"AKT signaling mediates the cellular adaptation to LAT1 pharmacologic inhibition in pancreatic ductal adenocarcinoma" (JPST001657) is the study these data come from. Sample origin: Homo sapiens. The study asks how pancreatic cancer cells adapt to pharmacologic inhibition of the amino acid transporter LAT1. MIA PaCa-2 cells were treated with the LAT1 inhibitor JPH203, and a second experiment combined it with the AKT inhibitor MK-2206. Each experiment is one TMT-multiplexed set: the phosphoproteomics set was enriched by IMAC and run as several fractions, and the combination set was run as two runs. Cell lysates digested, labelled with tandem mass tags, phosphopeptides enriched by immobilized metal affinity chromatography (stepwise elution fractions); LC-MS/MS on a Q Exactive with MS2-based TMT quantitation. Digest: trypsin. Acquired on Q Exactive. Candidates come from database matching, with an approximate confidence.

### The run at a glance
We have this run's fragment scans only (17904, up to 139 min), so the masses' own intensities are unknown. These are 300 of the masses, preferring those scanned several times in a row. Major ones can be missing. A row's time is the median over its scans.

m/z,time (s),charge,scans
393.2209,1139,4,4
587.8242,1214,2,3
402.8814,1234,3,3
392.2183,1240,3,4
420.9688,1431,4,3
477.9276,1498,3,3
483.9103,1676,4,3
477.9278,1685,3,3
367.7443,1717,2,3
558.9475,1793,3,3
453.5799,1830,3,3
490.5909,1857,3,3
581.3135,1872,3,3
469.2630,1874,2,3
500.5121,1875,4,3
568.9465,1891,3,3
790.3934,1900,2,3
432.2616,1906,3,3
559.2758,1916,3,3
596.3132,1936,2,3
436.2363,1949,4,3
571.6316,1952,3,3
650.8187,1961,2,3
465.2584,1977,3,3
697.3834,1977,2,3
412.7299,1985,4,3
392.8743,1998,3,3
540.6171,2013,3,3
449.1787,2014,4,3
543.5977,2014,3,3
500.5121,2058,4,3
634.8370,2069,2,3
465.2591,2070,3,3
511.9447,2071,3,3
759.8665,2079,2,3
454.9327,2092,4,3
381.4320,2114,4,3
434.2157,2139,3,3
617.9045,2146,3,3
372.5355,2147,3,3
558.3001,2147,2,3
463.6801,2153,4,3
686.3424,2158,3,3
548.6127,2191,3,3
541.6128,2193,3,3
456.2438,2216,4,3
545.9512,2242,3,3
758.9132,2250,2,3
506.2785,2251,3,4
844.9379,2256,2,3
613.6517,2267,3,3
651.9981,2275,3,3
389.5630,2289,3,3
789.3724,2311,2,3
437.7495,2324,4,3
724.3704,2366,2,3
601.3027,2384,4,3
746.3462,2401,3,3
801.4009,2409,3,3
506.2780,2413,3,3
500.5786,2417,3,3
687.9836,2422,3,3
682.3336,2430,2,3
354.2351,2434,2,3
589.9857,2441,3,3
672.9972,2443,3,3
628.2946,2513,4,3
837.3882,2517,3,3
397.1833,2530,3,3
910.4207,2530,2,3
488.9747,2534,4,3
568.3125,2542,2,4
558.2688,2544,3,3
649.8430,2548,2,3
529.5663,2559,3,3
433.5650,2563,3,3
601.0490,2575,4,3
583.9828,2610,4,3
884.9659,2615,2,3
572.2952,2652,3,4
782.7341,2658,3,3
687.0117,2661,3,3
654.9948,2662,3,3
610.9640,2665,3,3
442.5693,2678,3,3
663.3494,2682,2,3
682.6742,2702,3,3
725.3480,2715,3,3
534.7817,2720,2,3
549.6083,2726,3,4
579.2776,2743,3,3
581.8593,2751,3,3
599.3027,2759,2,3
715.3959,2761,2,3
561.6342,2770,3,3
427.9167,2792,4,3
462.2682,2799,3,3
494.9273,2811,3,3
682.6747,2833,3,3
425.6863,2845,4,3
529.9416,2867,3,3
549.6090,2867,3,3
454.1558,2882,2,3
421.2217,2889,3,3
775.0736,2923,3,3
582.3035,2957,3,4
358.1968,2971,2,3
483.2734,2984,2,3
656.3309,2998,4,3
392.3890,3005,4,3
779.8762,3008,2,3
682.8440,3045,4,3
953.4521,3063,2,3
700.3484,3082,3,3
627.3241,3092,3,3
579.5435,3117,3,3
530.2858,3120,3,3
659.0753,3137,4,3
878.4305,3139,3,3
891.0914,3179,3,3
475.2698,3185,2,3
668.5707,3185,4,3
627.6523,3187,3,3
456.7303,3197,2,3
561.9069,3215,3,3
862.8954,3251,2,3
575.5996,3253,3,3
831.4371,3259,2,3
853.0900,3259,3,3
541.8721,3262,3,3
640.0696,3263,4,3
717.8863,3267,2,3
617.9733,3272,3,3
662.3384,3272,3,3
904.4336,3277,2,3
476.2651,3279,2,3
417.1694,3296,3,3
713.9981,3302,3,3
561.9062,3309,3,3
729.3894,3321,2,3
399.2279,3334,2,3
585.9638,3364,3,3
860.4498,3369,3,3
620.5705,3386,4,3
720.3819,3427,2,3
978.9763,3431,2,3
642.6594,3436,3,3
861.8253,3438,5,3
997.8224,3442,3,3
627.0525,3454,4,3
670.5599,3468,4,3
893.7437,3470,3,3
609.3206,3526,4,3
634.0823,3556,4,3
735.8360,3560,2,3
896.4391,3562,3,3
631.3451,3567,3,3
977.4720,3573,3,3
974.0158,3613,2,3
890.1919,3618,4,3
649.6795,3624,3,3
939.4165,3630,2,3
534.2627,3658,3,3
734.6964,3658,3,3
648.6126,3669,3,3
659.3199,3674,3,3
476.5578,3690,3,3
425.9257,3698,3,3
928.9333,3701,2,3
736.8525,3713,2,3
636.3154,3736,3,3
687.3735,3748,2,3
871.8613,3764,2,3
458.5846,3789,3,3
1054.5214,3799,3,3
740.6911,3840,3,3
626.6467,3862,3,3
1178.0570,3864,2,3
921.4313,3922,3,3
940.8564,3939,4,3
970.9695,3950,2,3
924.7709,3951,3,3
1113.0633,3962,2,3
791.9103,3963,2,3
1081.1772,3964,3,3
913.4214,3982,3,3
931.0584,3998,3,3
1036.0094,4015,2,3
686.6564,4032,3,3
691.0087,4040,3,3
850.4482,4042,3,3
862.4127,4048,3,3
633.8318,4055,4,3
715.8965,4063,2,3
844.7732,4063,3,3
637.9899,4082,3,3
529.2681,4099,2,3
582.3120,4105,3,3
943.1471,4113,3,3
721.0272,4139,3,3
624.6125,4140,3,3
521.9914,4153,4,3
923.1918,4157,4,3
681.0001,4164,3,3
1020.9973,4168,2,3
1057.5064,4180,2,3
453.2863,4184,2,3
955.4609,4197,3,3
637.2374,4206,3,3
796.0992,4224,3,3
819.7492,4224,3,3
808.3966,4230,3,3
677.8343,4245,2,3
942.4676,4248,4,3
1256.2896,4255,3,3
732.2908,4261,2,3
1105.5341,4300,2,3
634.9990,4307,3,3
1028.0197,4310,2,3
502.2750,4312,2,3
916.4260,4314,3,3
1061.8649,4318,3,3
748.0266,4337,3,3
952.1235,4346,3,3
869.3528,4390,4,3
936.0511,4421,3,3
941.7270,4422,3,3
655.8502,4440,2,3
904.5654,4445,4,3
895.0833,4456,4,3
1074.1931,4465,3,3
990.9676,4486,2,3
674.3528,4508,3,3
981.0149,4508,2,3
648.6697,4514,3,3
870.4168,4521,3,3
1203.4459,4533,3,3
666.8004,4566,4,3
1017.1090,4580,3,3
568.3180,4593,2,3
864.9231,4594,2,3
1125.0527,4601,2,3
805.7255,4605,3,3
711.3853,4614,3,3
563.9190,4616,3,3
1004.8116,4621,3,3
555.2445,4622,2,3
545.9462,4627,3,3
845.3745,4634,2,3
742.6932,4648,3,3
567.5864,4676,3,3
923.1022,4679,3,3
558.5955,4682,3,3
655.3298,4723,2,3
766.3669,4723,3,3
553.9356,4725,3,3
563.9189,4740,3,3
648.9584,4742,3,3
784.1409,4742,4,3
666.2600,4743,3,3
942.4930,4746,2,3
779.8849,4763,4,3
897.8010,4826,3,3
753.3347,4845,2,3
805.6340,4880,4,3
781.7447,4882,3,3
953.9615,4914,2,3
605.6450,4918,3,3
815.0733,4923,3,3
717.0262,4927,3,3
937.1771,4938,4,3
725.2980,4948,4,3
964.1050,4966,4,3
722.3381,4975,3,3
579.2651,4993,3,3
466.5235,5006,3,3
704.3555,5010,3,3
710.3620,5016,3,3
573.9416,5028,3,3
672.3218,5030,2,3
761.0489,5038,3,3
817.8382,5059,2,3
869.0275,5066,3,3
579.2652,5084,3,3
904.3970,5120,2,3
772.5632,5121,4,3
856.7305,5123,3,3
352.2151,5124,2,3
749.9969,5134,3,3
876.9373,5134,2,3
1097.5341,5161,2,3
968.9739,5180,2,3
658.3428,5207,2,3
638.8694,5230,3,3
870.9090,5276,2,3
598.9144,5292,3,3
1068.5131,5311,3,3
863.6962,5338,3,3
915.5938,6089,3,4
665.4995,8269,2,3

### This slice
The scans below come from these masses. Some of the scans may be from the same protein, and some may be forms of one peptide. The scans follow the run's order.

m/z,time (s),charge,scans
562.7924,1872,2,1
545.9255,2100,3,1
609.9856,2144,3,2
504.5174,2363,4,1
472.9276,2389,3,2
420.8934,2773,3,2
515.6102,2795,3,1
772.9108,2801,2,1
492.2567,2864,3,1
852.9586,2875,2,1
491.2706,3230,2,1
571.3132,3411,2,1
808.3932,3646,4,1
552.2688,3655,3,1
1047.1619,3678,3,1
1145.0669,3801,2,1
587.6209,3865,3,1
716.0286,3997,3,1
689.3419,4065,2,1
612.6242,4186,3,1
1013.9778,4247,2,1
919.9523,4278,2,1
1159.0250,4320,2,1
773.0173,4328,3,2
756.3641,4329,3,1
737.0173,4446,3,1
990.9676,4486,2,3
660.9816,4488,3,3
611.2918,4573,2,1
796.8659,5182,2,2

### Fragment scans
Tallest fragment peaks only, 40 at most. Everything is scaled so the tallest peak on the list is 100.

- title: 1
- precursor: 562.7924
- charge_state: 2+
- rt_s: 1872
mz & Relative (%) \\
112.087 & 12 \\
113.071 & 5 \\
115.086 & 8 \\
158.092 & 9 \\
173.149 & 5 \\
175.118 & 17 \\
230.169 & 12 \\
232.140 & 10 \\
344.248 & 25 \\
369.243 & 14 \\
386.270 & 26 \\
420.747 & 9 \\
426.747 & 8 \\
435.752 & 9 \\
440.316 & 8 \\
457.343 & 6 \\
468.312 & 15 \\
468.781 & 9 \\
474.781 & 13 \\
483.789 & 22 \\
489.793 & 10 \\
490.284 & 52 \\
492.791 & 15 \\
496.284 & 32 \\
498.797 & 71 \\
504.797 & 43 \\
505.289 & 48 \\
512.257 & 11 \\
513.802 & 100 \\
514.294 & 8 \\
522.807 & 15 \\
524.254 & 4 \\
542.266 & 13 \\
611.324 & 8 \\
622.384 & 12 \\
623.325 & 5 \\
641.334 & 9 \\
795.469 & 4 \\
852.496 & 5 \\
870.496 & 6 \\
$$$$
Fragment ions:
175.12: y1+
232.14: y2+
386.27: b1+
158.09: y1-NH3+
542.27: y6-H3PO4+
641.33: y7-H3PO4+
468.31: b2-NH3+
622.38: b4-NH3+
795.47: b6-H3PO4+
852.50: b7-H3PO4+
426.75: b7-H3PO4++
457.34: a2+
513.80: parent-H3PO4++
112.09: immonium R-NH3
230.17: whole tag
Candidates:
- (+229.16)-RVPGSS(+79.97)GR (moderate)
- (+229.16)-RVPGS(+79.97)SGR (very weak)
Same sequence; the site is what is uncertain.

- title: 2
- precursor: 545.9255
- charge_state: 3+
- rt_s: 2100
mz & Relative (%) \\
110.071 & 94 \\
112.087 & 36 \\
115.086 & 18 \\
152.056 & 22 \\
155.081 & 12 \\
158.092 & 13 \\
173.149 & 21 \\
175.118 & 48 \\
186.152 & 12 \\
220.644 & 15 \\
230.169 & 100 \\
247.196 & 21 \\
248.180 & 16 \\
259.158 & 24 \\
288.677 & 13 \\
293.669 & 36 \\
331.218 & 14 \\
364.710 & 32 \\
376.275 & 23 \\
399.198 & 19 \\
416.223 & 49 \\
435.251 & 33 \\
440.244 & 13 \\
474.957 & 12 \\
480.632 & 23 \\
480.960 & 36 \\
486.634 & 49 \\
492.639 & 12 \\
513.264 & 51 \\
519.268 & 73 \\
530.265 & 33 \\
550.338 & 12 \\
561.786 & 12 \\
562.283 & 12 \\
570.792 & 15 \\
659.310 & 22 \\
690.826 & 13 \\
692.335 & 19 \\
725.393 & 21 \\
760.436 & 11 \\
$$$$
Fragment ions:
175.12: y1+
416.22: y4+
530.27: y5+
659.31: y6+
259.16: b2++
158.09: y1-NH3+
399.20: y4-NH3+
293.67: b3-H3PO4++
440.24: b6-H3PO4++
561.79: b8-H3PO4++
513.26: parent-H3PO4+++
110.07: immonium H
112.09: immonium R-NH3
230.17: whole tag
562.28: b8-H3PO4++ isotope
Candidates:
- (+229.16)-MRS(+79.97)VGHENPGSR (very strong)

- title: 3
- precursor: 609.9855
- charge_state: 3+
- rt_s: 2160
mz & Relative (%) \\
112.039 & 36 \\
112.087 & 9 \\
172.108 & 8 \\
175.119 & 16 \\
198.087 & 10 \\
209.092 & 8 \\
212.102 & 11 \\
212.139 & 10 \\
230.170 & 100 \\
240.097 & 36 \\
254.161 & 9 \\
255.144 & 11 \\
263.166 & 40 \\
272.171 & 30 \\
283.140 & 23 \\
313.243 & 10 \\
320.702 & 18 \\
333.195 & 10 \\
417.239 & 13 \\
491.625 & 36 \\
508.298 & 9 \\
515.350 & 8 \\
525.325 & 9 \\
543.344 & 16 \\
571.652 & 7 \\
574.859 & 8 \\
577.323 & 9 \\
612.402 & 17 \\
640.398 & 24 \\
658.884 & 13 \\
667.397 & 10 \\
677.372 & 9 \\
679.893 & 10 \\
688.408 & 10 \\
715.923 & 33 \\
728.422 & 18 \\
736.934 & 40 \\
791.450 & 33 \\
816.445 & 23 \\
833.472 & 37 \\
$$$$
Fragment ions:
175.12: y1+
272.17: y2+
525.33: y4+
263.17: y4++
254.16: y2-H2O+
255.14: y2-NH3+
508.30: y4-NH3+
333.20: y6-H3PO4++
833.47: y8-H3PO4+
417.24: y8-H3PO4++
688.41: y11-H3PO4++
736.93: y12-H3PO4++
240.10: b2-H2O+
577.32: parent-H3PO4+++
283.14: internal QPG
543.34: internal GQK(+229.16)
640.40: internal PGQK(+229.16)
112.09: immonium R-NH3
230.17: whole tag
Candidates:
- (+42.01)-SQPGQK(+229.16)PAAS(+79.97)PRPR (very strong)

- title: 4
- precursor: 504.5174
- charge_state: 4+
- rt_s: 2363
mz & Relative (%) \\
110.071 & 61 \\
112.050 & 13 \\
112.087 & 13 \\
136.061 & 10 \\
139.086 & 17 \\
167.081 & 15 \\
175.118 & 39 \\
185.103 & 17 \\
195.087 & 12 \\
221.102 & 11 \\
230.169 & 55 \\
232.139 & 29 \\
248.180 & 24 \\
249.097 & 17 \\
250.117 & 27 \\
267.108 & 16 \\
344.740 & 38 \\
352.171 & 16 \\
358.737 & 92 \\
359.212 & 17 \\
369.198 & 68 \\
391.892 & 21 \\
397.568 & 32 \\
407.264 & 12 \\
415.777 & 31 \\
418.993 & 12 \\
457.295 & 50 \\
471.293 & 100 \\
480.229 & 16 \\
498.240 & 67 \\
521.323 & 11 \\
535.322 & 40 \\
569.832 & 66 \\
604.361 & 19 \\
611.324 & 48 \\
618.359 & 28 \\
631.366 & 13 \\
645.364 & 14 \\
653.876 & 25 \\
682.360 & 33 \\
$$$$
Fragment ions:
175.12: y1+
232.14: y2+
369.20: y3+
185.10: y3++
498.24: y4+
611.32: y5+
682.36: y6+
359.21: b1+
358.74: b2++
407.26: b3++
471.29: b4++
535.32: b5++
352.17: y3-NH3+
480.23: y4-H2O+
569.83: b6-H3PO4++
618.36: b7-H3PO4++
653.88: b8-H3PO4++
195.09: internal HG
249.10: internal EH-H2O
267.11: internal EH
110.07: immonium H
112.09: immonium R-NH3
230.17: whole tag
Candidates:
- (+229.16)-EK(+229.16)PQQS(+79.97)PAIEHGR (very strong)

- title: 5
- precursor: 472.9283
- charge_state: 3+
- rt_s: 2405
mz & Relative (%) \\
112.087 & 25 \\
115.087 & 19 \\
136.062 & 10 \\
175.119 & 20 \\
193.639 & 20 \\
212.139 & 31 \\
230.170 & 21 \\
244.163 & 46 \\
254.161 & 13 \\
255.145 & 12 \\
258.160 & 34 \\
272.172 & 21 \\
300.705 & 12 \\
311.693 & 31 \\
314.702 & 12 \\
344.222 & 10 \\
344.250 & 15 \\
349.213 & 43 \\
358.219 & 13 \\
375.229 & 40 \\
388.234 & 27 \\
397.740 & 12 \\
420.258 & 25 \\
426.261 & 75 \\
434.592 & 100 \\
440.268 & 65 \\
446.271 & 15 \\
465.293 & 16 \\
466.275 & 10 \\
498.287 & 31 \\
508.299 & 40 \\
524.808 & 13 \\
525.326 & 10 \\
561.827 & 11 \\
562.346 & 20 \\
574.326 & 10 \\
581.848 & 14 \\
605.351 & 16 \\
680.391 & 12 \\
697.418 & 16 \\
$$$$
Fragment ions:
175.12: y1+
272.17: y2+
525.33: y4+
311.69: y5++
193.64: b1++
258.16: b2++
314.70: b3++
254.16: y2-H2O+
255.15: y2-NH3+
508.30: y4-NH3+
605.35: y5-NH3+
498.29: b2-NH3+
697.42: b4-H3PO4+
349.21: b4-H3PO4++
397.74: b5-H3PO4++
446.27: b6-H3PO4++
440.27: parent-H3PO4+++
112.09: immonium R-NH3
230.17: whole tag
Candidates:
- (+229.16)-RELS(+79.97)PPRPR (very strong)

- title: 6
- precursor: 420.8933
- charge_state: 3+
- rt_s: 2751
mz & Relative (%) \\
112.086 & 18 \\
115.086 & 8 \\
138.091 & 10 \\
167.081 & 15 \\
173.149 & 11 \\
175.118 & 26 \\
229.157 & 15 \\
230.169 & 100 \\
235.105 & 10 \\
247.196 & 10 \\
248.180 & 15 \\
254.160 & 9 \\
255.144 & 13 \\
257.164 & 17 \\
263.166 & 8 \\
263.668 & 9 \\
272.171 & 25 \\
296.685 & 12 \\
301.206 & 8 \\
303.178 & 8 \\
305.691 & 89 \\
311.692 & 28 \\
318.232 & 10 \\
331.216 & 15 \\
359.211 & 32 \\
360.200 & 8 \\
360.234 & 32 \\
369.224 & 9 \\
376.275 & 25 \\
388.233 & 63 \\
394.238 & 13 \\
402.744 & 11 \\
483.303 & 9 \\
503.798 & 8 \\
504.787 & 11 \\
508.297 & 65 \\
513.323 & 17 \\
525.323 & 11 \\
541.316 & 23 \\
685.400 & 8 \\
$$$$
Compared with scan 5, the neutral mass is about 156.11 Da lighter. Recurring here: that scan's y1+, y2+, y4+ and y5++.
Fragment ions:
175.12: y1+
272.17: y2+
525.32: y4+
263.17: y4++
311.69: y5++
359.21: b1+
254.16: y2-H2O+
255.14: y2-NH3+
508.30: y4-NH3+
303.18: y5-NH3++
402.74: y7-H3PO4++
541.32: b3-H3PO4+
331.22: a1+
388.23: parent-H3PO4+++
112.09: immonium R-NH3
230.17: whole tag
Candidates:
- (+229.16)-ELS(+79.97)PPRPR (very strong)

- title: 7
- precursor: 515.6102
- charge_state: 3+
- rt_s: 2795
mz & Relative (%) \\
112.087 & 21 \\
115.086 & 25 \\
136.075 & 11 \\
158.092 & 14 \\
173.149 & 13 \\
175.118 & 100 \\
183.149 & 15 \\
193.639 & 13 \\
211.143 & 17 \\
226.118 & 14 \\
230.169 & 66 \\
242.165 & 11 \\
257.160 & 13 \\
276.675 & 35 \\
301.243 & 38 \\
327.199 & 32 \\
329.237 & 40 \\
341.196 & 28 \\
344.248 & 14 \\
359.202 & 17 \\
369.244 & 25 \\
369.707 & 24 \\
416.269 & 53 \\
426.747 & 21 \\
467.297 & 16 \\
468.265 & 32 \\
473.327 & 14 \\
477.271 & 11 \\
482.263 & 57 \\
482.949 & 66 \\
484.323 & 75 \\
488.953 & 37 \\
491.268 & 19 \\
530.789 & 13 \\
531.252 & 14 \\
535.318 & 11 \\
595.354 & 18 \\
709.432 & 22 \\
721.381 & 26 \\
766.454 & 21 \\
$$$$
Fragment ions:
175.12: y1+
484.32: y4+
709.43: y6+
766.45: y7+
193.64: b1++
242.17: b2++
531.25: b7++
158.09: y1-NH3+
257.16: y2-NH3+
467.30: y4-NH3+
595.35: y5-NH3+
276.68: b3-H3PO4++
341.20: b4-H3PO4++
369.71: b5-H3PO4++
482.26: b7-H3PO4++
530.79: b8-H3PO4++
482.95: parent-H3PO4+++
183.15: internal PL-CO
211.14: internal PL
226.12: internal PQ
112.09: immonium R-NH3
230.17: whole tag
Candidates:
- (+229.16)-RPS(+79.97)EGPQPLVR (very strong)

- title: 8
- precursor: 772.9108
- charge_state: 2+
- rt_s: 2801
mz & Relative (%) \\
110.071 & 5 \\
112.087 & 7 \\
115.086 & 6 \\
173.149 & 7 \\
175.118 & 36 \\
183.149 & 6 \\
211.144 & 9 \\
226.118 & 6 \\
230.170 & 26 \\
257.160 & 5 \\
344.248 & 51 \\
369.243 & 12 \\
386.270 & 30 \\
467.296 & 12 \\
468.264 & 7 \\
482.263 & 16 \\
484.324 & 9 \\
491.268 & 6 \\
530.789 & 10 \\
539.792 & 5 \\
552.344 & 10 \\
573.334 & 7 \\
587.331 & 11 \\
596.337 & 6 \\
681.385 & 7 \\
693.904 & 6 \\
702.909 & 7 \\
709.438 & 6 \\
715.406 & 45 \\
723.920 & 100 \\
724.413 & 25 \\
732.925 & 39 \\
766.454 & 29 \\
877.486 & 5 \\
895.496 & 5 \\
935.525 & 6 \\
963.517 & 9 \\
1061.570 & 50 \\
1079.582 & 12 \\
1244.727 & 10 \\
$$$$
The same neutral mass as scan 7, at another charge and at about the same time. Shared peaks include that scan's y1+, y4+, y6+ and y7+.
Fragment ions:
175.12: y1+
484.32: y4+
709.44: y6+
766.45: y7+
895.50: y8+
386.27: b1+
257.16: y2-NH3+
467.30: y4-NH3+
877.49: y8-H2O+
1061.57: y10-H3PO4+
552.34: b3-H3PO4+
681.39: b4-H3PO4+
963.52: b7-H3PO4+
482.26: b7-H3PO4++
530.79: b8-H3PO4++
587.33: b9-H3PO4++
723.92: parent-H3PO4++
183.15: internal PL-CO
211.14: internal PL
226.12: internal PQ
112.09: immonium R-NH3
230.17: whole tag
Candidates:
- (+229.16)-RPS(+79.97)EGPQPLVR (very strong)

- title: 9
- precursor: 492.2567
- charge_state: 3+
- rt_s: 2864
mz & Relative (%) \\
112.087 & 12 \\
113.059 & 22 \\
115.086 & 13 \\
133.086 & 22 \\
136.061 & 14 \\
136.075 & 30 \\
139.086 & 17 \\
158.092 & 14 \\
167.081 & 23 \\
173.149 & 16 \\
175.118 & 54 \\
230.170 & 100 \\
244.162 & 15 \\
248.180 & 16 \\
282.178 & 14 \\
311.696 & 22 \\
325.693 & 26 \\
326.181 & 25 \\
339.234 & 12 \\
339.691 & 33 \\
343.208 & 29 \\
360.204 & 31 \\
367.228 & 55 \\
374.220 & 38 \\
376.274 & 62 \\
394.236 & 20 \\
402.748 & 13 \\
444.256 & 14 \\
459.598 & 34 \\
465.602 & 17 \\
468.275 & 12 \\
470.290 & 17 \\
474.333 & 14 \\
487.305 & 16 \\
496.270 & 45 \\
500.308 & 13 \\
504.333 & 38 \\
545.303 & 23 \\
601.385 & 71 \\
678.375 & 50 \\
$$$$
Fragment ions:
175.12: y1+
343.21: y3+
444.26: y4+
545.30: y5+
244.16: b2++
325.69: b3++
158.09: y1-NH3+
326.18: y3-NH3+
470.29: b2-NH3+
360.20: b4-H3PO4++
459.60: parent-H3PO4+++
112.09: immonium R-NH3
136.08: immonium Y
230.17: whole tag
Candidates:
- (+229.16)-RTYS(+79.97)LTTPAR (strong)
- (+229.16)-RTY(+79.97)SLTTPAR (very weak)
Same sequence; the site is what is uncertain.

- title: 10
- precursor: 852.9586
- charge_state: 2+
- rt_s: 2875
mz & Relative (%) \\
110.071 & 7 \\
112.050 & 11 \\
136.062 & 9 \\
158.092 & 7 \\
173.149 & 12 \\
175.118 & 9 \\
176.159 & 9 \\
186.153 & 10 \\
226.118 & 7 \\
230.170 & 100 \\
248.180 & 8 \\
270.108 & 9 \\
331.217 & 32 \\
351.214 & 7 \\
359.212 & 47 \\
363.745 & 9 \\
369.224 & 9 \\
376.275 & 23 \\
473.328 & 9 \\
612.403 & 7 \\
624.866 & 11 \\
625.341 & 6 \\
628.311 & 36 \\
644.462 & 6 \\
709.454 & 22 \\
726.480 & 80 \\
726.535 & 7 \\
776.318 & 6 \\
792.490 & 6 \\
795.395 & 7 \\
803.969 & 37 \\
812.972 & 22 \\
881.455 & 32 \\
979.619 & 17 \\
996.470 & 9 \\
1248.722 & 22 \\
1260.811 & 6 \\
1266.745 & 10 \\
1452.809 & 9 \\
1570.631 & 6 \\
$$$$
Fragment ions:
376.28: y1+
726.48: y4+
359.21: b1+
628.31: b4+
612.40: y3-NH3+
709.45: y4-NH3+
979.62: y7-H3PO4+
1248.72: y10-H3PO4+
624.87: y10-H3PO4++
881.46: b7-H3PO4+
331.22: a1+
803.97: parent-H3PO4++
270.11: internal PGD
351.21: internal PPR
230.17: whole tag
Candidates:
- (+229.16)-EPGDVAT(+79.97)PPRK(+229.16) (very strong)

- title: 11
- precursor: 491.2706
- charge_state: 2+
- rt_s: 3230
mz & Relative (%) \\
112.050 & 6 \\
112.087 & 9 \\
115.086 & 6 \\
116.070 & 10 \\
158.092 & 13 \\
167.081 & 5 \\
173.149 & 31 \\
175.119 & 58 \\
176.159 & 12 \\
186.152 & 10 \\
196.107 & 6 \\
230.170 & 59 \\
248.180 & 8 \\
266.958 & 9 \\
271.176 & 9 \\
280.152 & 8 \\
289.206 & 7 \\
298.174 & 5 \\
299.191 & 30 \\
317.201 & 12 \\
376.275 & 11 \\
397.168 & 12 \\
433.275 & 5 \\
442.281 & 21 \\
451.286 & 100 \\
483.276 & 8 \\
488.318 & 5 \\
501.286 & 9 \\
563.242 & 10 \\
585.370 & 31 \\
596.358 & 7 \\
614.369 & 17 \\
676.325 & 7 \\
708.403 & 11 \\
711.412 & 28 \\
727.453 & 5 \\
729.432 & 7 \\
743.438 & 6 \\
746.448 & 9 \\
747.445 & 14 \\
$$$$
Fragment ions: no ion series assigned
Candidates: none found

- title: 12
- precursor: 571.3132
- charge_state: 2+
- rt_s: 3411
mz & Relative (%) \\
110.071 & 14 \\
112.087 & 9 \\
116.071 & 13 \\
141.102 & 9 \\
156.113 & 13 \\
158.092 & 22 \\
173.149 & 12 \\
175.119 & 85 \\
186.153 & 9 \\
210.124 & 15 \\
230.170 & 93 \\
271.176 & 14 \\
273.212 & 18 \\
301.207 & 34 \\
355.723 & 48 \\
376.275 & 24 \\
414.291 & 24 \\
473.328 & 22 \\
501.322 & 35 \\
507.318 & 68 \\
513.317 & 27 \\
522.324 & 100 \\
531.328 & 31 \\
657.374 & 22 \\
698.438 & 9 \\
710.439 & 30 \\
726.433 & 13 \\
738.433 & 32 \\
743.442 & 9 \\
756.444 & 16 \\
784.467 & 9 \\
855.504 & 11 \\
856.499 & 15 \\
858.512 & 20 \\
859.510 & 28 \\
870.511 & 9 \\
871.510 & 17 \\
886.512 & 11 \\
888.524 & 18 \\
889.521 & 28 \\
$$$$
Fragment ions:
175.12: y1+
301.21: b1+
414.29: b2+
501.32: b3+
158.09: y1-NH3+
271.18: y2-NH3+
743.44: y7-H3PO4+
657.37: b5-H3PO4+
756.44: b6-H3PO4+
273.21: a1+
473.33: a3+
522.32: parent-H3PO4++
112.09: immonium R-NH3
230.17: whole tag
Candidates:
- (+229.16)-ALSSS(+79.97)VIR (moderate)
- (+229.16)-ALSS(+79.97)SVIR (very weak)
Same sequence; the site is what is uncertain.

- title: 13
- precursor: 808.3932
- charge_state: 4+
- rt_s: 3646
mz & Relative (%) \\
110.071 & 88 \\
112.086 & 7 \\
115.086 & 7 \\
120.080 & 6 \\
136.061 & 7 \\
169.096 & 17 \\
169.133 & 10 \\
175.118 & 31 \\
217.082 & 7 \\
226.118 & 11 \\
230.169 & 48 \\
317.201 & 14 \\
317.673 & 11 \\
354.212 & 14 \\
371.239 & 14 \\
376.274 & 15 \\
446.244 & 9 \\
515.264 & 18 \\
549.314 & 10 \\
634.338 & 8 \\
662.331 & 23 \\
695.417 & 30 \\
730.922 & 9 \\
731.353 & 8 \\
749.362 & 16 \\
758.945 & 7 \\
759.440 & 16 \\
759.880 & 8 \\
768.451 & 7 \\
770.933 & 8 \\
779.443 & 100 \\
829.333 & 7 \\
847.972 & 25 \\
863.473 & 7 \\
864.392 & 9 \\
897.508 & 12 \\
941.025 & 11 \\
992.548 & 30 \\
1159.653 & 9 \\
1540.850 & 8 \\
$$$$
Fragment ions:
175.12: y1+
371.24: y3+
695.42: y6+
992.55: y9+
730.92: y13++
779.44: y14++
847.97: y15++
897.51: y16++
941.03: y17++
317.20: b1+
446.24: b2+
354.21: y3-NH3+
1540.85: y14-NH3+
770.93: y14-NH3++
515.26: b3-H3PO4+
662.33: b4-H3PO4+
749.36: b5-H3PO4+
829.33: b5-H2O+
169.10: internal PA
217.08: internal SE
226.12: internal PQ
110.07: immonium H
112.09: immonium R-NH3
120.08: immonium F
230.17: whole tag
Candidates:
- (+229.16)-SES(+79.97)FSNGNSESVHPALQRPAEPQVPVR selected as M+2 (weak)
- (+229.16)-SESFS(+79.97)N(+0.98)GNSESVHPALQRPAEPQVPVR selected as M+1 (very weak)

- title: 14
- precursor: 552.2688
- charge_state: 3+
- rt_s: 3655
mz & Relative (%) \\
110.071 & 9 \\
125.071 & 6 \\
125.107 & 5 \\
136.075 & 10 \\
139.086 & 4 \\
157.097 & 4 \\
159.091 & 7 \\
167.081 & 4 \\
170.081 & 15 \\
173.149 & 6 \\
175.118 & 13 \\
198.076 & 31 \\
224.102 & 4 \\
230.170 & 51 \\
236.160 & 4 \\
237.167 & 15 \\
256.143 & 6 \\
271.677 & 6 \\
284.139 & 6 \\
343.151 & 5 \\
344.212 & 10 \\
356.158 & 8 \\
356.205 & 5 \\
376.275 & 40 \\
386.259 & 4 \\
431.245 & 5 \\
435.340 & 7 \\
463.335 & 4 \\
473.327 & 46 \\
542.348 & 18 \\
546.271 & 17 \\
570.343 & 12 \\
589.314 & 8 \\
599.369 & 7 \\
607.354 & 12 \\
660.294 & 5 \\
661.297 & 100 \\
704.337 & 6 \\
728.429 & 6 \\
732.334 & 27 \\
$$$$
Fragment ions:
376.28: y1+
473.33: y2+
237.17: y2++
344.21: b1+
431.25: b2+
546.27: b3+
661.30: b4+
732.33: b5+
542.35: y3-H3PO4+
271.68: y3-H3PO4++
728.43: y4-H3PO4+
704.34: a5+
256.14: internal PW-CO
284.14: internal PW
159.09: immonium W
230.17: whole tag
Candidates:
- (+229.16)-NSDDAPWS(+79.97)PK(+229.16) (very strong)

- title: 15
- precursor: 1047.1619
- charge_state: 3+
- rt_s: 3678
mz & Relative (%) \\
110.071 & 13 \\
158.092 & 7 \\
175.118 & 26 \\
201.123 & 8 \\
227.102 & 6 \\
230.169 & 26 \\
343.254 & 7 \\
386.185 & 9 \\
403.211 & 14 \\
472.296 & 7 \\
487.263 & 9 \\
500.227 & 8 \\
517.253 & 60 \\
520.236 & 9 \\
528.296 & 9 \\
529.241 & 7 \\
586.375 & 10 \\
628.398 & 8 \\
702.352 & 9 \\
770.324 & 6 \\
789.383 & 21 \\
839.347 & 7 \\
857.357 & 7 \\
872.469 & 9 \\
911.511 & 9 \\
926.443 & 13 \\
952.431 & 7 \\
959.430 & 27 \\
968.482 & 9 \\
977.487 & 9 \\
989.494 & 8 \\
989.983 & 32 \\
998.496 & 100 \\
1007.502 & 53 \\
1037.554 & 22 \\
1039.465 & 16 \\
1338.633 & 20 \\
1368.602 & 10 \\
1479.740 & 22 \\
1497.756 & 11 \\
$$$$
Fragment ions:
175.12: y1+
487.26: y4+
702.35: y7+
789.38: y8+
926.44: y9+
1338.63: y13+
770.32: b5+
857.36: b6+
158.09: y1-NH3+
386.19: y8-H2O++
1007.50: y10-H2O+
528.30: b3-H3PO4+
839.35: b6-H2O+
872.47: b7-H3PO4+
952.43: b7-H2O+
1039.47: b8-H2O+
110.07: immonium H
230.17: whole tag
Candidates:
- (+229.16)-TQS(+79.97)GSSLSLASAATTEPESVHSGGTPSQR (weak)
- (+229.16)-T(+79.97)QSGSSLSLASAATTEPESVHSGGTPSQR (very weak)
- (+229.16)-TQSGS(+79.97)SLSLASAATTEPESVHSGGTPSQR (very weak)
Same sequence; the site is what is uncertain.

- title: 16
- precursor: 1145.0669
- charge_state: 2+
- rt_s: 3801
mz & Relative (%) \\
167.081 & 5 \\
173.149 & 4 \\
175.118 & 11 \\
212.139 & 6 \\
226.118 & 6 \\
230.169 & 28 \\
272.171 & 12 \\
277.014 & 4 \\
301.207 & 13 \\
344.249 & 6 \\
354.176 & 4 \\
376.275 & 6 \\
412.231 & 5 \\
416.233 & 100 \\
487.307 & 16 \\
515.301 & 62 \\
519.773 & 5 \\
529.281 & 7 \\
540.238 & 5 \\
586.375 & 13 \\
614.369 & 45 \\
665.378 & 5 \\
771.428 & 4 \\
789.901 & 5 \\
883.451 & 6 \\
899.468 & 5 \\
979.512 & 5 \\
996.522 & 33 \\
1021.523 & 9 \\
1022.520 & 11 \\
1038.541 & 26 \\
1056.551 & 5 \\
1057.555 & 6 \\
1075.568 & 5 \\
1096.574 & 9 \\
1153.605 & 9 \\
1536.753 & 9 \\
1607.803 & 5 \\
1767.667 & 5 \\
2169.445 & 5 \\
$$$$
Fragment ions:
175.12: y1+
272.17: y2+
301.21: b1+
416.23: b2+
515.30: b3+
614.37: b4+
1153.61: b9+
412.23: y4-H3PO4+
665.38: y6-H3PO4+
1038.54: y9-H3PO4+
519.77: y9-H3PO4++
487.31: a3+
586.38: a4+
226.12: internal PQ
354.18: internal PQQ
540.24: internal PQQAD
230.17: whole tag
Candidates:
- (+229.16)-ADVVPQQADPEFPRAS(+79.97)PR (very strong)

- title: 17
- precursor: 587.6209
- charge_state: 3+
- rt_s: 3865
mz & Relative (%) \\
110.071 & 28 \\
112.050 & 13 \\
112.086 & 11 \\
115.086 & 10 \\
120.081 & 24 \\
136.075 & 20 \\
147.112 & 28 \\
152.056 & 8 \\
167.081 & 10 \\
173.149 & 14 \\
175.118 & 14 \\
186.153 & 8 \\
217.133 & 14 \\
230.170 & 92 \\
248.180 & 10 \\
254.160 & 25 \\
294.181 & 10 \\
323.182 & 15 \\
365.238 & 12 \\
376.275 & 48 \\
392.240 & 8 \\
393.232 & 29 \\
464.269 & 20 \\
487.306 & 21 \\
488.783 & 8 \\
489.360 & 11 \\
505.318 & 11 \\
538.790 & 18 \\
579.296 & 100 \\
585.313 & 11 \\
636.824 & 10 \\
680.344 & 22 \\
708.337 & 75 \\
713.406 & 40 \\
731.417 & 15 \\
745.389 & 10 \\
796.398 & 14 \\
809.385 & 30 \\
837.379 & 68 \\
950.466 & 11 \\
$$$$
Fragment ions: no ion series assigned
Candidates: not identified

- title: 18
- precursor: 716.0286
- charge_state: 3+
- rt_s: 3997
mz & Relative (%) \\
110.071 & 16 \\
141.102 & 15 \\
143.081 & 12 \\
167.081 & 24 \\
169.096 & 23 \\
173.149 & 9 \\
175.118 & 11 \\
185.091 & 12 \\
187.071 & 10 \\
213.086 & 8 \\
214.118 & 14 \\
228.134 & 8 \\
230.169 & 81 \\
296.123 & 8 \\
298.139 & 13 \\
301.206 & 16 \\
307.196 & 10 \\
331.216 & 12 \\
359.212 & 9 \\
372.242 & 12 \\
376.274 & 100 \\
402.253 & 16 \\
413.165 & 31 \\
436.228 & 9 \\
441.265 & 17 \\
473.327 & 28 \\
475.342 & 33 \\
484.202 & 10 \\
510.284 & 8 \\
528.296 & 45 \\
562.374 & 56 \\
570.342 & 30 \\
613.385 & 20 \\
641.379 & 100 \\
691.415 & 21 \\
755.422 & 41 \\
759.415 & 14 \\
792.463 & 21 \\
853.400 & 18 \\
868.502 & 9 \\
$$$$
Fragment ions:
376.27: y1+
475.34: y2+
562.37: y3+
691.42: y4+
792.46: y5+
301.21: b1+
372.24: b2+
853.40: b6+
441.27: b3-H3PO4+
528.30: b4-H3PO4+
641.38: b5-H3PO4+
755.42: b6-H3PO4+
868.50: b7-H3PO4+
187.07: internal GE
228.13: internal LN
230.17: whole tag
Candidates:
- (+229.16)-AAS(+79.97)SLNLSN(+0.98)GETESVK(+229.16) (weak)
- (+229.16)-AAS(+79.97)SLNLSNGETESVK(+229.16) selected as M+1 (very weak)
- (+229.16)-AASS(+79.97)LNLSNGETESVK(+229.16) selected as M+1 (very weak)

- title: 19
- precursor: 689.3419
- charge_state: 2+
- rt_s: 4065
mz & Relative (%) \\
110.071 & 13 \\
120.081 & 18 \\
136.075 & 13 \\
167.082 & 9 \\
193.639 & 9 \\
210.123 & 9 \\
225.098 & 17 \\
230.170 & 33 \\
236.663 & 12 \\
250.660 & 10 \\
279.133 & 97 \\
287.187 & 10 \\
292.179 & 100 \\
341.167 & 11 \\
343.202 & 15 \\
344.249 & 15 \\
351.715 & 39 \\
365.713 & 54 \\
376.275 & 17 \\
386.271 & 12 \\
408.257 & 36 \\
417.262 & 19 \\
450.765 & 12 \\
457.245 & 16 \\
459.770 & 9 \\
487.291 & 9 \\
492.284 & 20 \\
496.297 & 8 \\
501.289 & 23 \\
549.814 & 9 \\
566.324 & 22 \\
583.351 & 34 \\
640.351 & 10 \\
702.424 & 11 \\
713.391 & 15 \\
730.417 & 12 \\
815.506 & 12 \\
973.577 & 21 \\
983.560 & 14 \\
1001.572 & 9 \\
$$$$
Fragment ions:
279.13: y2+
386.27: b1+
583.35: b3-H3PO4+
730.42: b4-H3PO4+
365.71: b4-H3PO4++
450.77: b6-H3PO4++
1001.57: b7-H3PO4+
501.29: b7-H3PO4++
549.81: b8-H3PO4++
640.35: parent-H3PO4++
120.08: immonium F
136.08: immonium Y
230.17: whole tag
Candidates:
- (+229.16)-RNT(+79.97)FIGTPY (very strong)

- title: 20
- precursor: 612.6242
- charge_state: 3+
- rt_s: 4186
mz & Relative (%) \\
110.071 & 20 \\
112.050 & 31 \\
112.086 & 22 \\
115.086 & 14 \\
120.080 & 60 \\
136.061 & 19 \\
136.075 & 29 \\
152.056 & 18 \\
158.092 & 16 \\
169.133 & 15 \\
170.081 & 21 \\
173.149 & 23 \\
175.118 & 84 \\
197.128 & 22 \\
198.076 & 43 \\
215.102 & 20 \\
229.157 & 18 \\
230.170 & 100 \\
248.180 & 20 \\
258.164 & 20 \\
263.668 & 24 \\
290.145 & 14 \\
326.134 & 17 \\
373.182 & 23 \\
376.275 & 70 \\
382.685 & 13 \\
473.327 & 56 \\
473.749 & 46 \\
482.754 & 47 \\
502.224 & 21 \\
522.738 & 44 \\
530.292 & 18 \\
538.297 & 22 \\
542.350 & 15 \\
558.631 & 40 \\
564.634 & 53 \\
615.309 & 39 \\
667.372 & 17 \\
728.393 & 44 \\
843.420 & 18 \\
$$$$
Fragment ions:
175.12: y1+
290.15: y2+
229.16: b2++
522.74: b7++
158.09: y1-NH3+
373.18: y3-CH4SO+
502.22: y4-CH4SO+
615.31: y5-CH4SO+
728.39: y6-CH4SO+
843.42: y7-CH4SO+
263.67: b3-H3PO4++
382.69: b5-H2O++
473.75: b7-H3PO4++
530.29: b8-H3PO4++
112.09: immonium R-NH3
120.08: immonium F
230.17: whole tag
Candidates:
- (+229.16)-ARS(+79.97)GTFDLLEM(+15.99)DR (moderate)
- (+229.16)-ARSGT(+79.97)FDLLEM(+15.99)DR (very weak)
Same sequence; the site is what is uncertain.

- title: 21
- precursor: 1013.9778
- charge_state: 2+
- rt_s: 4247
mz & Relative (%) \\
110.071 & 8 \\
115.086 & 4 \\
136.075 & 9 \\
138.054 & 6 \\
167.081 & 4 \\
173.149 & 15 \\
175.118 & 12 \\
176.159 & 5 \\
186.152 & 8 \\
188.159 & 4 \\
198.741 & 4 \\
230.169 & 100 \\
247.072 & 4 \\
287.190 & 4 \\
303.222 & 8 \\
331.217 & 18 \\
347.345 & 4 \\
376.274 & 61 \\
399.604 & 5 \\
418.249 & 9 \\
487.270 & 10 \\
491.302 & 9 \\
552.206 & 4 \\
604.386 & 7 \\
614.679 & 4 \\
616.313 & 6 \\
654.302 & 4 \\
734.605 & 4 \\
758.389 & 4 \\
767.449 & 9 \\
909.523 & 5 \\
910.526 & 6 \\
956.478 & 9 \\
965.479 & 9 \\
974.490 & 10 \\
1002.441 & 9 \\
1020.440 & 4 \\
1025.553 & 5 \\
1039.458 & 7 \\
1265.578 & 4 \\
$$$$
Fragment ions:
376.27: y1+
491.30: y2+
604.39: y3+
767.45: y4+
909.52: y6+
331.22: b1+
418.25: b2+
487.27: b3-H3PO4+
616.31: b4-H3PO4+
1020.44: b8-H3PO4+
303.22: a1+
136.08: immonium Y
230.17: whole tag
Candidates:
- (+229.16)-TSS(+79.97)EASMDAAYLDK(+229.16) (strong)
- (+229.16)-TSSEAS(+79.97)MDAAYLDK(+229.16) (very weak)
Same sequence; the site is what is uncertain.

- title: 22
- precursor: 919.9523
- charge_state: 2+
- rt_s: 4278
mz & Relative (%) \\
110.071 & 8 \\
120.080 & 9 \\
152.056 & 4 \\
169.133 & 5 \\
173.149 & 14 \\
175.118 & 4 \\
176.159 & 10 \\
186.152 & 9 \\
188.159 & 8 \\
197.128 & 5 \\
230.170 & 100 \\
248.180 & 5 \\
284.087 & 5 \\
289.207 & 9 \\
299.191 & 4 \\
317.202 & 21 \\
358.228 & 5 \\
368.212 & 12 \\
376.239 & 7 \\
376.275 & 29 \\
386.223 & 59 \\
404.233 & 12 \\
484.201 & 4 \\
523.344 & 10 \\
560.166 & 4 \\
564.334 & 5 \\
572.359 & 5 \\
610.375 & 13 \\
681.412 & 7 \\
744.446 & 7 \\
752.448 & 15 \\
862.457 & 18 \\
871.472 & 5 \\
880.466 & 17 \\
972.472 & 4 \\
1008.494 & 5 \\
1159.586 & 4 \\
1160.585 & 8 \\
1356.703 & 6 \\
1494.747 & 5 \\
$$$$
Fragment ions:
376.28: y1+
523.34: y2+
610.38: y3+
681.41: y4+
752.45: y5+
1159.59: y8+
317.20: b1+
484.20: b2+
386.22: b2-H3PO4+
289.21: a1+
120.08: immonium F
230.17: whole tag
Candidates:
- (+229.16)-SS(+79.97)PVYEDAASFK(+229.16) (strong)

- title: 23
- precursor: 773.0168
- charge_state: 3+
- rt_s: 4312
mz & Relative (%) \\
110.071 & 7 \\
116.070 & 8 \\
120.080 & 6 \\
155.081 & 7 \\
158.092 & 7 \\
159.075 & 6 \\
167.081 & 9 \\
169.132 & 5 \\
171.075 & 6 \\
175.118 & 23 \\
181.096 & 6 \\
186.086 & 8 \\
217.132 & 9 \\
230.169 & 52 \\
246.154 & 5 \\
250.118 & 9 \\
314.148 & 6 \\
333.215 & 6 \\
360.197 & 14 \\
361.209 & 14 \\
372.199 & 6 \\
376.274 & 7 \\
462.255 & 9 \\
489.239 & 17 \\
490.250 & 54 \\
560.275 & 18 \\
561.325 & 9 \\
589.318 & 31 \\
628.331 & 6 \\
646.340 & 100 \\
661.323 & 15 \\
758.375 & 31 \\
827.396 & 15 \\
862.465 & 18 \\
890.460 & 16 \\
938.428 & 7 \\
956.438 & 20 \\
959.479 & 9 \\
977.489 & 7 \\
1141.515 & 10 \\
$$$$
Fragment ions:
175.12: y1+
246.15: y2+
360.20: y3+
489.24: y4+
560.28: y5+
661.32: y6+
758.38: y7+
361.21: b1+
490.25: b2+
589.32: b3+
646.34: b4+
890.46: b6+
977.49: b7+
158.09: y1-NH3+
827.40: y8-H3PO4+
956.44: y9-H3PO4+
1141.52: y11-H3PO4+
628.33: b4-H2O+
959.48: b7-H2O+
333.22: a1+
462.26: a2+
561.33: a3+
862.47: a6+
155.08: internal GP
159.08: internal TG
186.09: internal GQ
120.08: immonium F
230.17: whole tag
Candidates:
- (+229.16)-MEVGPFSTGQES(+79.97)PTAENAR (very strong)

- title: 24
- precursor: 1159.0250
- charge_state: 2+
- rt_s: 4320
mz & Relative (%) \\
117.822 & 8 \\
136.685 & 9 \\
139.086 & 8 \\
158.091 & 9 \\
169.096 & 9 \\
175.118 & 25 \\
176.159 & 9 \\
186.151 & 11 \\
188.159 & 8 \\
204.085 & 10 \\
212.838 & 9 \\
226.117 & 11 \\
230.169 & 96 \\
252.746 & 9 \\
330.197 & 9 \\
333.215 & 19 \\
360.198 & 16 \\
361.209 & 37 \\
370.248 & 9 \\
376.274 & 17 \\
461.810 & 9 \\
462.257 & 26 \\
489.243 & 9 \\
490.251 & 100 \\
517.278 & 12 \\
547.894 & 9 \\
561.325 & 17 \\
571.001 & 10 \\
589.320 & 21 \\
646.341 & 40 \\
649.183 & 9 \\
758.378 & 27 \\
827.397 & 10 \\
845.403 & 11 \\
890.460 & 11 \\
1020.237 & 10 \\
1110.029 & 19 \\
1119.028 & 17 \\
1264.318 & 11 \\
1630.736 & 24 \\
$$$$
The same neutral mass as scan 23, in a different charge state and at about the same time. The peaks in common include that scan's b2+, b3+, b4+, b6+, y1+, y3+, y4+ and y7+.
Fragment ions:
175.12: y1+
360.20: y3+
489.24: y4+
758.38: y7+
361.21: b1+
490.25: b2+
589.32: b3+
646.34: b4+
890.46: b6+
158.09: y1-NH3+
827.40: y8-H3PO4+
1630.74: y16-H3PO4+
333.22: a1+
462.26: a2+
561.33: a3+
1110.03: parent-H3PO4++
230.17: whole tag
Candidates:
- (+229.16)-MEVGPFSTGQES(+79.97)PTAENAR (weak)
- (+229.16)-MEVGPFS(+79.97)TGQESPTAENAR (very weak)
- (+229.16)-MEVGPFST(+79.97)GQESPTAENAR (very weak)
Same sequence; the site is what is uncertain.

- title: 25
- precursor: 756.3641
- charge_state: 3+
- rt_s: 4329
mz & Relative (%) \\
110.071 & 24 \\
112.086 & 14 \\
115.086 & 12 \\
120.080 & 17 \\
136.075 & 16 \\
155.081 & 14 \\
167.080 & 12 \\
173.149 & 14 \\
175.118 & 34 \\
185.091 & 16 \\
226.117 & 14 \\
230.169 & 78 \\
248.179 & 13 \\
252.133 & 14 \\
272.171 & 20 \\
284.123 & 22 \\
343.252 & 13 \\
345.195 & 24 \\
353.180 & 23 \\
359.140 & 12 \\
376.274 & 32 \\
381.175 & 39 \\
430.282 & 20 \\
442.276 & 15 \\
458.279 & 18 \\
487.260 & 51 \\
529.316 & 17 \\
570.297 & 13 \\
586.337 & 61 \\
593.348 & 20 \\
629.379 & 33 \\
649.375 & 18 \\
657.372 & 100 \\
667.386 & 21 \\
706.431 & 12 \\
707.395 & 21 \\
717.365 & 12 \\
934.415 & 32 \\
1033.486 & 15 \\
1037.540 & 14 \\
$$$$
Fragment ions:
175.12: y1+
487.26: y4+
345.20: b1+
458.28: b2+
529.32: b3+
586.34: b4+
657.37: b5+
1037.54: b9+
570.30: y5-H3PO4+
717.37: y6-H3PO4+
934.42: y8-H3PO4+
1033.49: y9-H3PO4+
430.28: a2+
629.38: a5+
155.08: internal PG
226.12: internal PQ
252.13: internal PPG
284.12: internal PGE
381.18: internal PPGE
112.09: immonium R-NH3
120.08: immonium F
230.17: whole tag
Candidates:
- (+229.16)-DLAGAPPGEVVGC(+57.02)FT(+79.97)PQSR (very strong)

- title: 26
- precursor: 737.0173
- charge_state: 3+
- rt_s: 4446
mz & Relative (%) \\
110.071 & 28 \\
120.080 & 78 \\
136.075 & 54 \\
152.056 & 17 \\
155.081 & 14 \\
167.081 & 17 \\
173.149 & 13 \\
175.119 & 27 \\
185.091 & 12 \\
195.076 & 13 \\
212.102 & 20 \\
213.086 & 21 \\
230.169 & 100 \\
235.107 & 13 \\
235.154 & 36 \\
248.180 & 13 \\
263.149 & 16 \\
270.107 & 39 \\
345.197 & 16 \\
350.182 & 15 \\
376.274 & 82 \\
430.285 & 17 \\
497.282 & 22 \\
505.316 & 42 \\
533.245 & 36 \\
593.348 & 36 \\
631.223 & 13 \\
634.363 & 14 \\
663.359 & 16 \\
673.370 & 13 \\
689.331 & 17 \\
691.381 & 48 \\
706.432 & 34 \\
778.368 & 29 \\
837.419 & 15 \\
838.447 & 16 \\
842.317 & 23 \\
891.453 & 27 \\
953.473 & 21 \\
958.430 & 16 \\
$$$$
Fragment ions: no ion series assigned
Candidates: unassigned

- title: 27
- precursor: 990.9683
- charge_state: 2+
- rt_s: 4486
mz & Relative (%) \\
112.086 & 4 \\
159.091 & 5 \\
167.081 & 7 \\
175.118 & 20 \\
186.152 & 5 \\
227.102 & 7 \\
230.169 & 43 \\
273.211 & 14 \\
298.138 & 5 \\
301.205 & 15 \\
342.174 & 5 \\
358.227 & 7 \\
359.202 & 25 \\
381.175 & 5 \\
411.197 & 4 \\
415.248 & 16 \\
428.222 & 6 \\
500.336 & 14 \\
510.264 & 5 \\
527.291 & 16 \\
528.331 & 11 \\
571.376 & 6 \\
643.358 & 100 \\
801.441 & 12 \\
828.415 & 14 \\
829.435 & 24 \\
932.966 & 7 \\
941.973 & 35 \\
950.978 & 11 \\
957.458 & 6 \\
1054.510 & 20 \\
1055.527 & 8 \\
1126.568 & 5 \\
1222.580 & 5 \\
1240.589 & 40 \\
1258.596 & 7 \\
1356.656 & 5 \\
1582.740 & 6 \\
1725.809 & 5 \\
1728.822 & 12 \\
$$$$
Fragment ions:
175.12: y1+
359.20: y3+
301.21: b1+
358.23: b2+
415.25: b3+
528.33: b4+
643.36: b5+
829.44: b6+
1055.53: b8+
1126.57: b9+
1356.66: b11+
342.17: y3-NH3+
428.22: y4-H3PO4+
527.29: y5-H3PO4+
828.42: y8-H3PO4+
957.46: y9-H3PO4+
1054.51: y10-H3PO4+
1240.59: y11-H3PO4+
1582.74: y15-H3PO4+
273.21: a1+
500.34: a4+
801.44: a6+
941.97: parent-H3PO4++
227.10: internal PE
298.14: internal PEA
112.09: immonium R-NH3
159.09: immonium W
230.17: whole tag
Candidates:
- (+229.16)-AGGLDWPEATEVS(+79.97)PSR (very strong)

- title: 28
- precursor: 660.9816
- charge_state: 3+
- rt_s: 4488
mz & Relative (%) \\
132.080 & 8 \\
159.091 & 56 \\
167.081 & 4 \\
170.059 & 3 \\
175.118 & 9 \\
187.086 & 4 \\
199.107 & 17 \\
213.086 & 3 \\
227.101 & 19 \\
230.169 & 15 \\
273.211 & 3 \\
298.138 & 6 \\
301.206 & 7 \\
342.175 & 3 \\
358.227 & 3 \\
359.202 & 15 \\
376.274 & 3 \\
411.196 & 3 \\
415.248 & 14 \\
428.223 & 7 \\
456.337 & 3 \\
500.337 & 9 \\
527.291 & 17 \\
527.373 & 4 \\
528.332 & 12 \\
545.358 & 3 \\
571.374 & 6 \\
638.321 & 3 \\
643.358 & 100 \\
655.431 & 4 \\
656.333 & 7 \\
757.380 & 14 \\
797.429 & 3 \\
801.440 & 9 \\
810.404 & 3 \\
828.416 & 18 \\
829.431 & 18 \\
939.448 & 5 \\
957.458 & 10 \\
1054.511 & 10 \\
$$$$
Same neutral mass as scan 27, at another charge and at about the same time. Shared peaks include that scan's b1+, b2+, b3+, b4+, b5+, b6+, y1+ and y3+.
Fragment ions:
175.12: y1+
359.20: y3+
301.21: b1+
358.23: b2+
415.25: b3+
528.33: b4+
643.36: b5+
829.43: b6+
342.18: y3-NH3+
428.22: y4-H3PO4+
527.29: y5-H3PO4+
656.33: y6-H3PO4+
757.38: y7-H3PO4+
828.42: y8-H3PO4+
957.46: y9-H3PO4+
1054.51: y10-H3PO4+
273.21: a1+
500.34: a4+
801.44: a6+
199.11: internal PE-CO
227.10: internal PE
298.14: internal PEA
159.09: immonium W
230.17: whole tag
Candidates:
- (+229.16)-AGGLDWPEATEVS(+79.97)PSR (very strong)

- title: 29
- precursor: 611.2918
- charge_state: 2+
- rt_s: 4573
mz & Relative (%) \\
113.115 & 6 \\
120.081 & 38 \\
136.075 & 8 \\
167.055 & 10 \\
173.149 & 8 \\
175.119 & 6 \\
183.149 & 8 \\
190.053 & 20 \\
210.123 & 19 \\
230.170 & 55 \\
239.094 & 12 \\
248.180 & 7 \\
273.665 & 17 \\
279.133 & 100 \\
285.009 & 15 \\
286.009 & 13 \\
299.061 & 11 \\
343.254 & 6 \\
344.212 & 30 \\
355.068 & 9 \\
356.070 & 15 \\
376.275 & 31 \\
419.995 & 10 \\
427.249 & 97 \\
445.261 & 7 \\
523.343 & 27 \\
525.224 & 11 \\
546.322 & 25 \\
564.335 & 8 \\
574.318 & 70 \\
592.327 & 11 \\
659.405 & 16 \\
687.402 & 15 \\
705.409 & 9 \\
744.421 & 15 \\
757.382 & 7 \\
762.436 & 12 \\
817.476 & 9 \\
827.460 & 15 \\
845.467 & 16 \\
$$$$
Fragment ions:
279.13: y2+
344.21: b1+
445.26: b2+
592.33: b3+
705.41: b4+
762.44: b5+
427.25: b2-H2O+
574.32: b3-H2O+
687.40: b4-H2O+
744.42: b5-H2O+
845.47: b6-H3PO4+
564.34: a3+
120.08: immonium F
136.08: immonium Y
230.17: whole tag
Candidates:
- (+229.16)-NTFIGT(+79.97)PY (strong)

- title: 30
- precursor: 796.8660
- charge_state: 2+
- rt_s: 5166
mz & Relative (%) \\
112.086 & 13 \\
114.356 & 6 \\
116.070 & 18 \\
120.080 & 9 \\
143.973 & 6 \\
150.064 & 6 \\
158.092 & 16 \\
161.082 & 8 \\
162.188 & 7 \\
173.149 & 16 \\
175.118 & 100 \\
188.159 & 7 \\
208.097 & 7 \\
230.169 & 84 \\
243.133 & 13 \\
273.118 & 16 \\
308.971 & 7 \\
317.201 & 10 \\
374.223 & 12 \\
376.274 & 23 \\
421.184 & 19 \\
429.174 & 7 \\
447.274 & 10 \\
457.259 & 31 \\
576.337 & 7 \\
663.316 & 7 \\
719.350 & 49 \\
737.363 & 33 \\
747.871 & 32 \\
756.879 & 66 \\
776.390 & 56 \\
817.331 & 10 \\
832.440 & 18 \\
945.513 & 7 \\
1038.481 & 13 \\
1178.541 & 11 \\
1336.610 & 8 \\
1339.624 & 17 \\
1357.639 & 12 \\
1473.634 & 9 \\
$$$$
Fragment ions:
175.12: y1+
421.18: y3+
663.32: y5+
776.39: y6+
1038.48: y8+
317.20: b1+
374.22: b2+
817.33: b5+
158.09: y1-NH3+
273.12: y2-NH3+
1178.54: y10-H3PO4+
457.26: b3-H3PO4+
719.35: b5-H3PO4+
832.44: b6-H3PO4+
945.51: b7-H3PO4+
747.87: parent-H3PO4++
243.13: internal LE
112.09: immonium R-NH3
120.08: immonium F
230.17: whole tag
Candidates:
- (+229.16)-SGT(+79.97)FDLLEMDR (very strong)

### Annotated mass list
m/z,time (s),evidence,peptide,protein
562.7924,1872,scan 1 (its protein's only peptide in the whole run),(+229.16)-RVPGSS(+79.97)GR (site uncertain),OXSR1 (rests on one peptide)
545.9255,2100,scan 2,(+229.16)-MRS(+79.97)VGHENPGSR,MLF1
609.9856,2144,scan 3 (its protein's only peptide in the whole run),(+42.01)-SQPGQK(+229.16)PAAS(+79.97)PRPR,CAST (rests on one peptide)
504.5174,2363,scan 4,(+229.16)-EK(+229.16)PQQS(+79.97)PAIEHGR,MLF1
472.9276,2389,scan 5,(+229.16)-RELS(+79.97)PPRPR,DUSP9
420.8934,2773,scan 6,(+229.16)-ELS(+79.97)PPRPR,DUSP9
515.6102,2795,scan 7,(+229.16)-RPS(+79.97)EGPQPLVR,CAMSAP1
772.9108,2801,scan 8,(+229.16)-RPS(+79.97)EGPQPLVR,CAMSAP1
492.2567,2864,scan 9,(+229.16)-RTYS(+79.97)LTTPAR (site uncertain),IRS2
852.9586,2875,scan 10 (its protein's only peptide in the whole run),(+229.16)-EPGDVAT(+79.97)PPRK(+229.16),ORC6 (rests on one peptide)
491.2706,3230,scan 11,unknown,-
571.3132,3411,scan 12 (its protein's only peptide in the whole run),(+229.16)-ALSSS(+79.97)VIR (site uncertain),NGDN (rests on one peptide)
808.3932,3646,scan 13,(+229.16)-SES(+79.97)FSNGNSESVHPALQRPAEPQVPVR selected as M+2 (modification uncertain),MAP4K4
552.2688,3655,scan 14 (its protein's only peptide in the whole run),(+229.16)-NSDDAPWS(+79.97)PK(+229.16),PHF8 (rests on one peptide)
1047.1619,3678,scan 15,(+229.16)-TQS(+79.97)GSSLSLASAATTEPESVHSGGTPSQR (site uncertain),CAMSAP1
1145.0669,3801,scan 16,(+229.16)-ADVVPQQADPEFPRAS(+79.97)PR,CAMSAP1
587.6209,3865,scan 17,unknown,-
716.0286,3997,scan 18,(+229.16)-AAS(+79.97)SLNLSN(+0.98)GETESVK(+229.16) (modification uncertain),MAP4K4
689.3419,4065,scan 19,(+229.16)-RNT(+79.97)FIGTPY,MAP4K4 (or a close relative)
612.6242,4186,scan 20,(+229.16)-ARS(+79.97)GTFDLLEM(+15.99)DR (site uncertain),PANK4
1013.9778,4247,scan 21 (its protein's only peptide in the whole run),(+229.16)-TSS(+79.97)EASMDAAYLDK(+229.16) (site uncertain),OBI1 (rests on one peptide)
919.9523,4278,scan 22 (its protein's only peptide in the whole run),(+229.16)-SS(+79.97)PVYEDAASFK(+229.16),CTTN (rests on one peptide)
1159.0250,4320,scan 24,(+229.16)-MEVGPFSTGQES(+79.97)PTAENAR (site uncertain),LAS1L
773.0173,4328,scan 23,(+229.16)-MEVGPFSTGQES(+79.97)PTAENAR,LAS1L
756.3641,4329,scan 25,(+229.16)-DLAGAPPGEVVGC(+57.02)FT(+79.97)PQSR,PKP3
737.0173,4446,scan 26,unknown,-
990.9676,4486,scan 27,(+229.16)-AGGLDWPEATEVS(+79.97)PSR,PKP3
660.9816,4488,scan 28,(+229.16)-AGGLDWPEATEVS(+79.97)PSR,PKP3
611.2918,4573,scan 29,(+229.16)-NTFIGT(+79.97)PY,MAP4K4 (or a close relative)
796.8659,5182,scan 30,(+229.16)-SGT(+79.97)FDLLEMDR,PANK4

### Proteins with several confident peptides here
- Scans 2 and 4: 2 peptides of Myeloid leukemia factor 1 (MLF1, P58340). These scans cover residues 218-229 and 235-247 of its 268 residues.
- Scans 5 and 6: 2 peptides of Dual specificity protein phosphatase 9 (DUSP9, Q99956). These scans cover residues 13-21 of its 384 residues.
- Scans 7, 8, 15 and 16: 3 peptides of Calmodulin-regulated spectrin-associated protein 1 (CAMSAP1, Q5T5Y3). These scans cover residues 548-565, 627-637 and 1396-1424 of its 1602 residues.
- Scans 13, 18, 19 and 29: 4 peptides of Mitogen-activated protein kinase kinase kinase kinase 4 (MAP4K4, O95819). These scans cover residues 185-193, 600-626 and 798-813 of its 1239 residues. 2 of the peptides could also come from a close relative.
- Scans 20 and 30: 2 peptides of 4'-phosphopantetheine phosphatase (PANK4, Q9NVE7). These scans cover residues 402-414 of its 773 residues.
- Scans 25, 27 and 28: 2 peptides of Plakophilin-3 (PKP3, Q9Y446). These scans cover residues 226-241 and 557-575 of its 797 residues.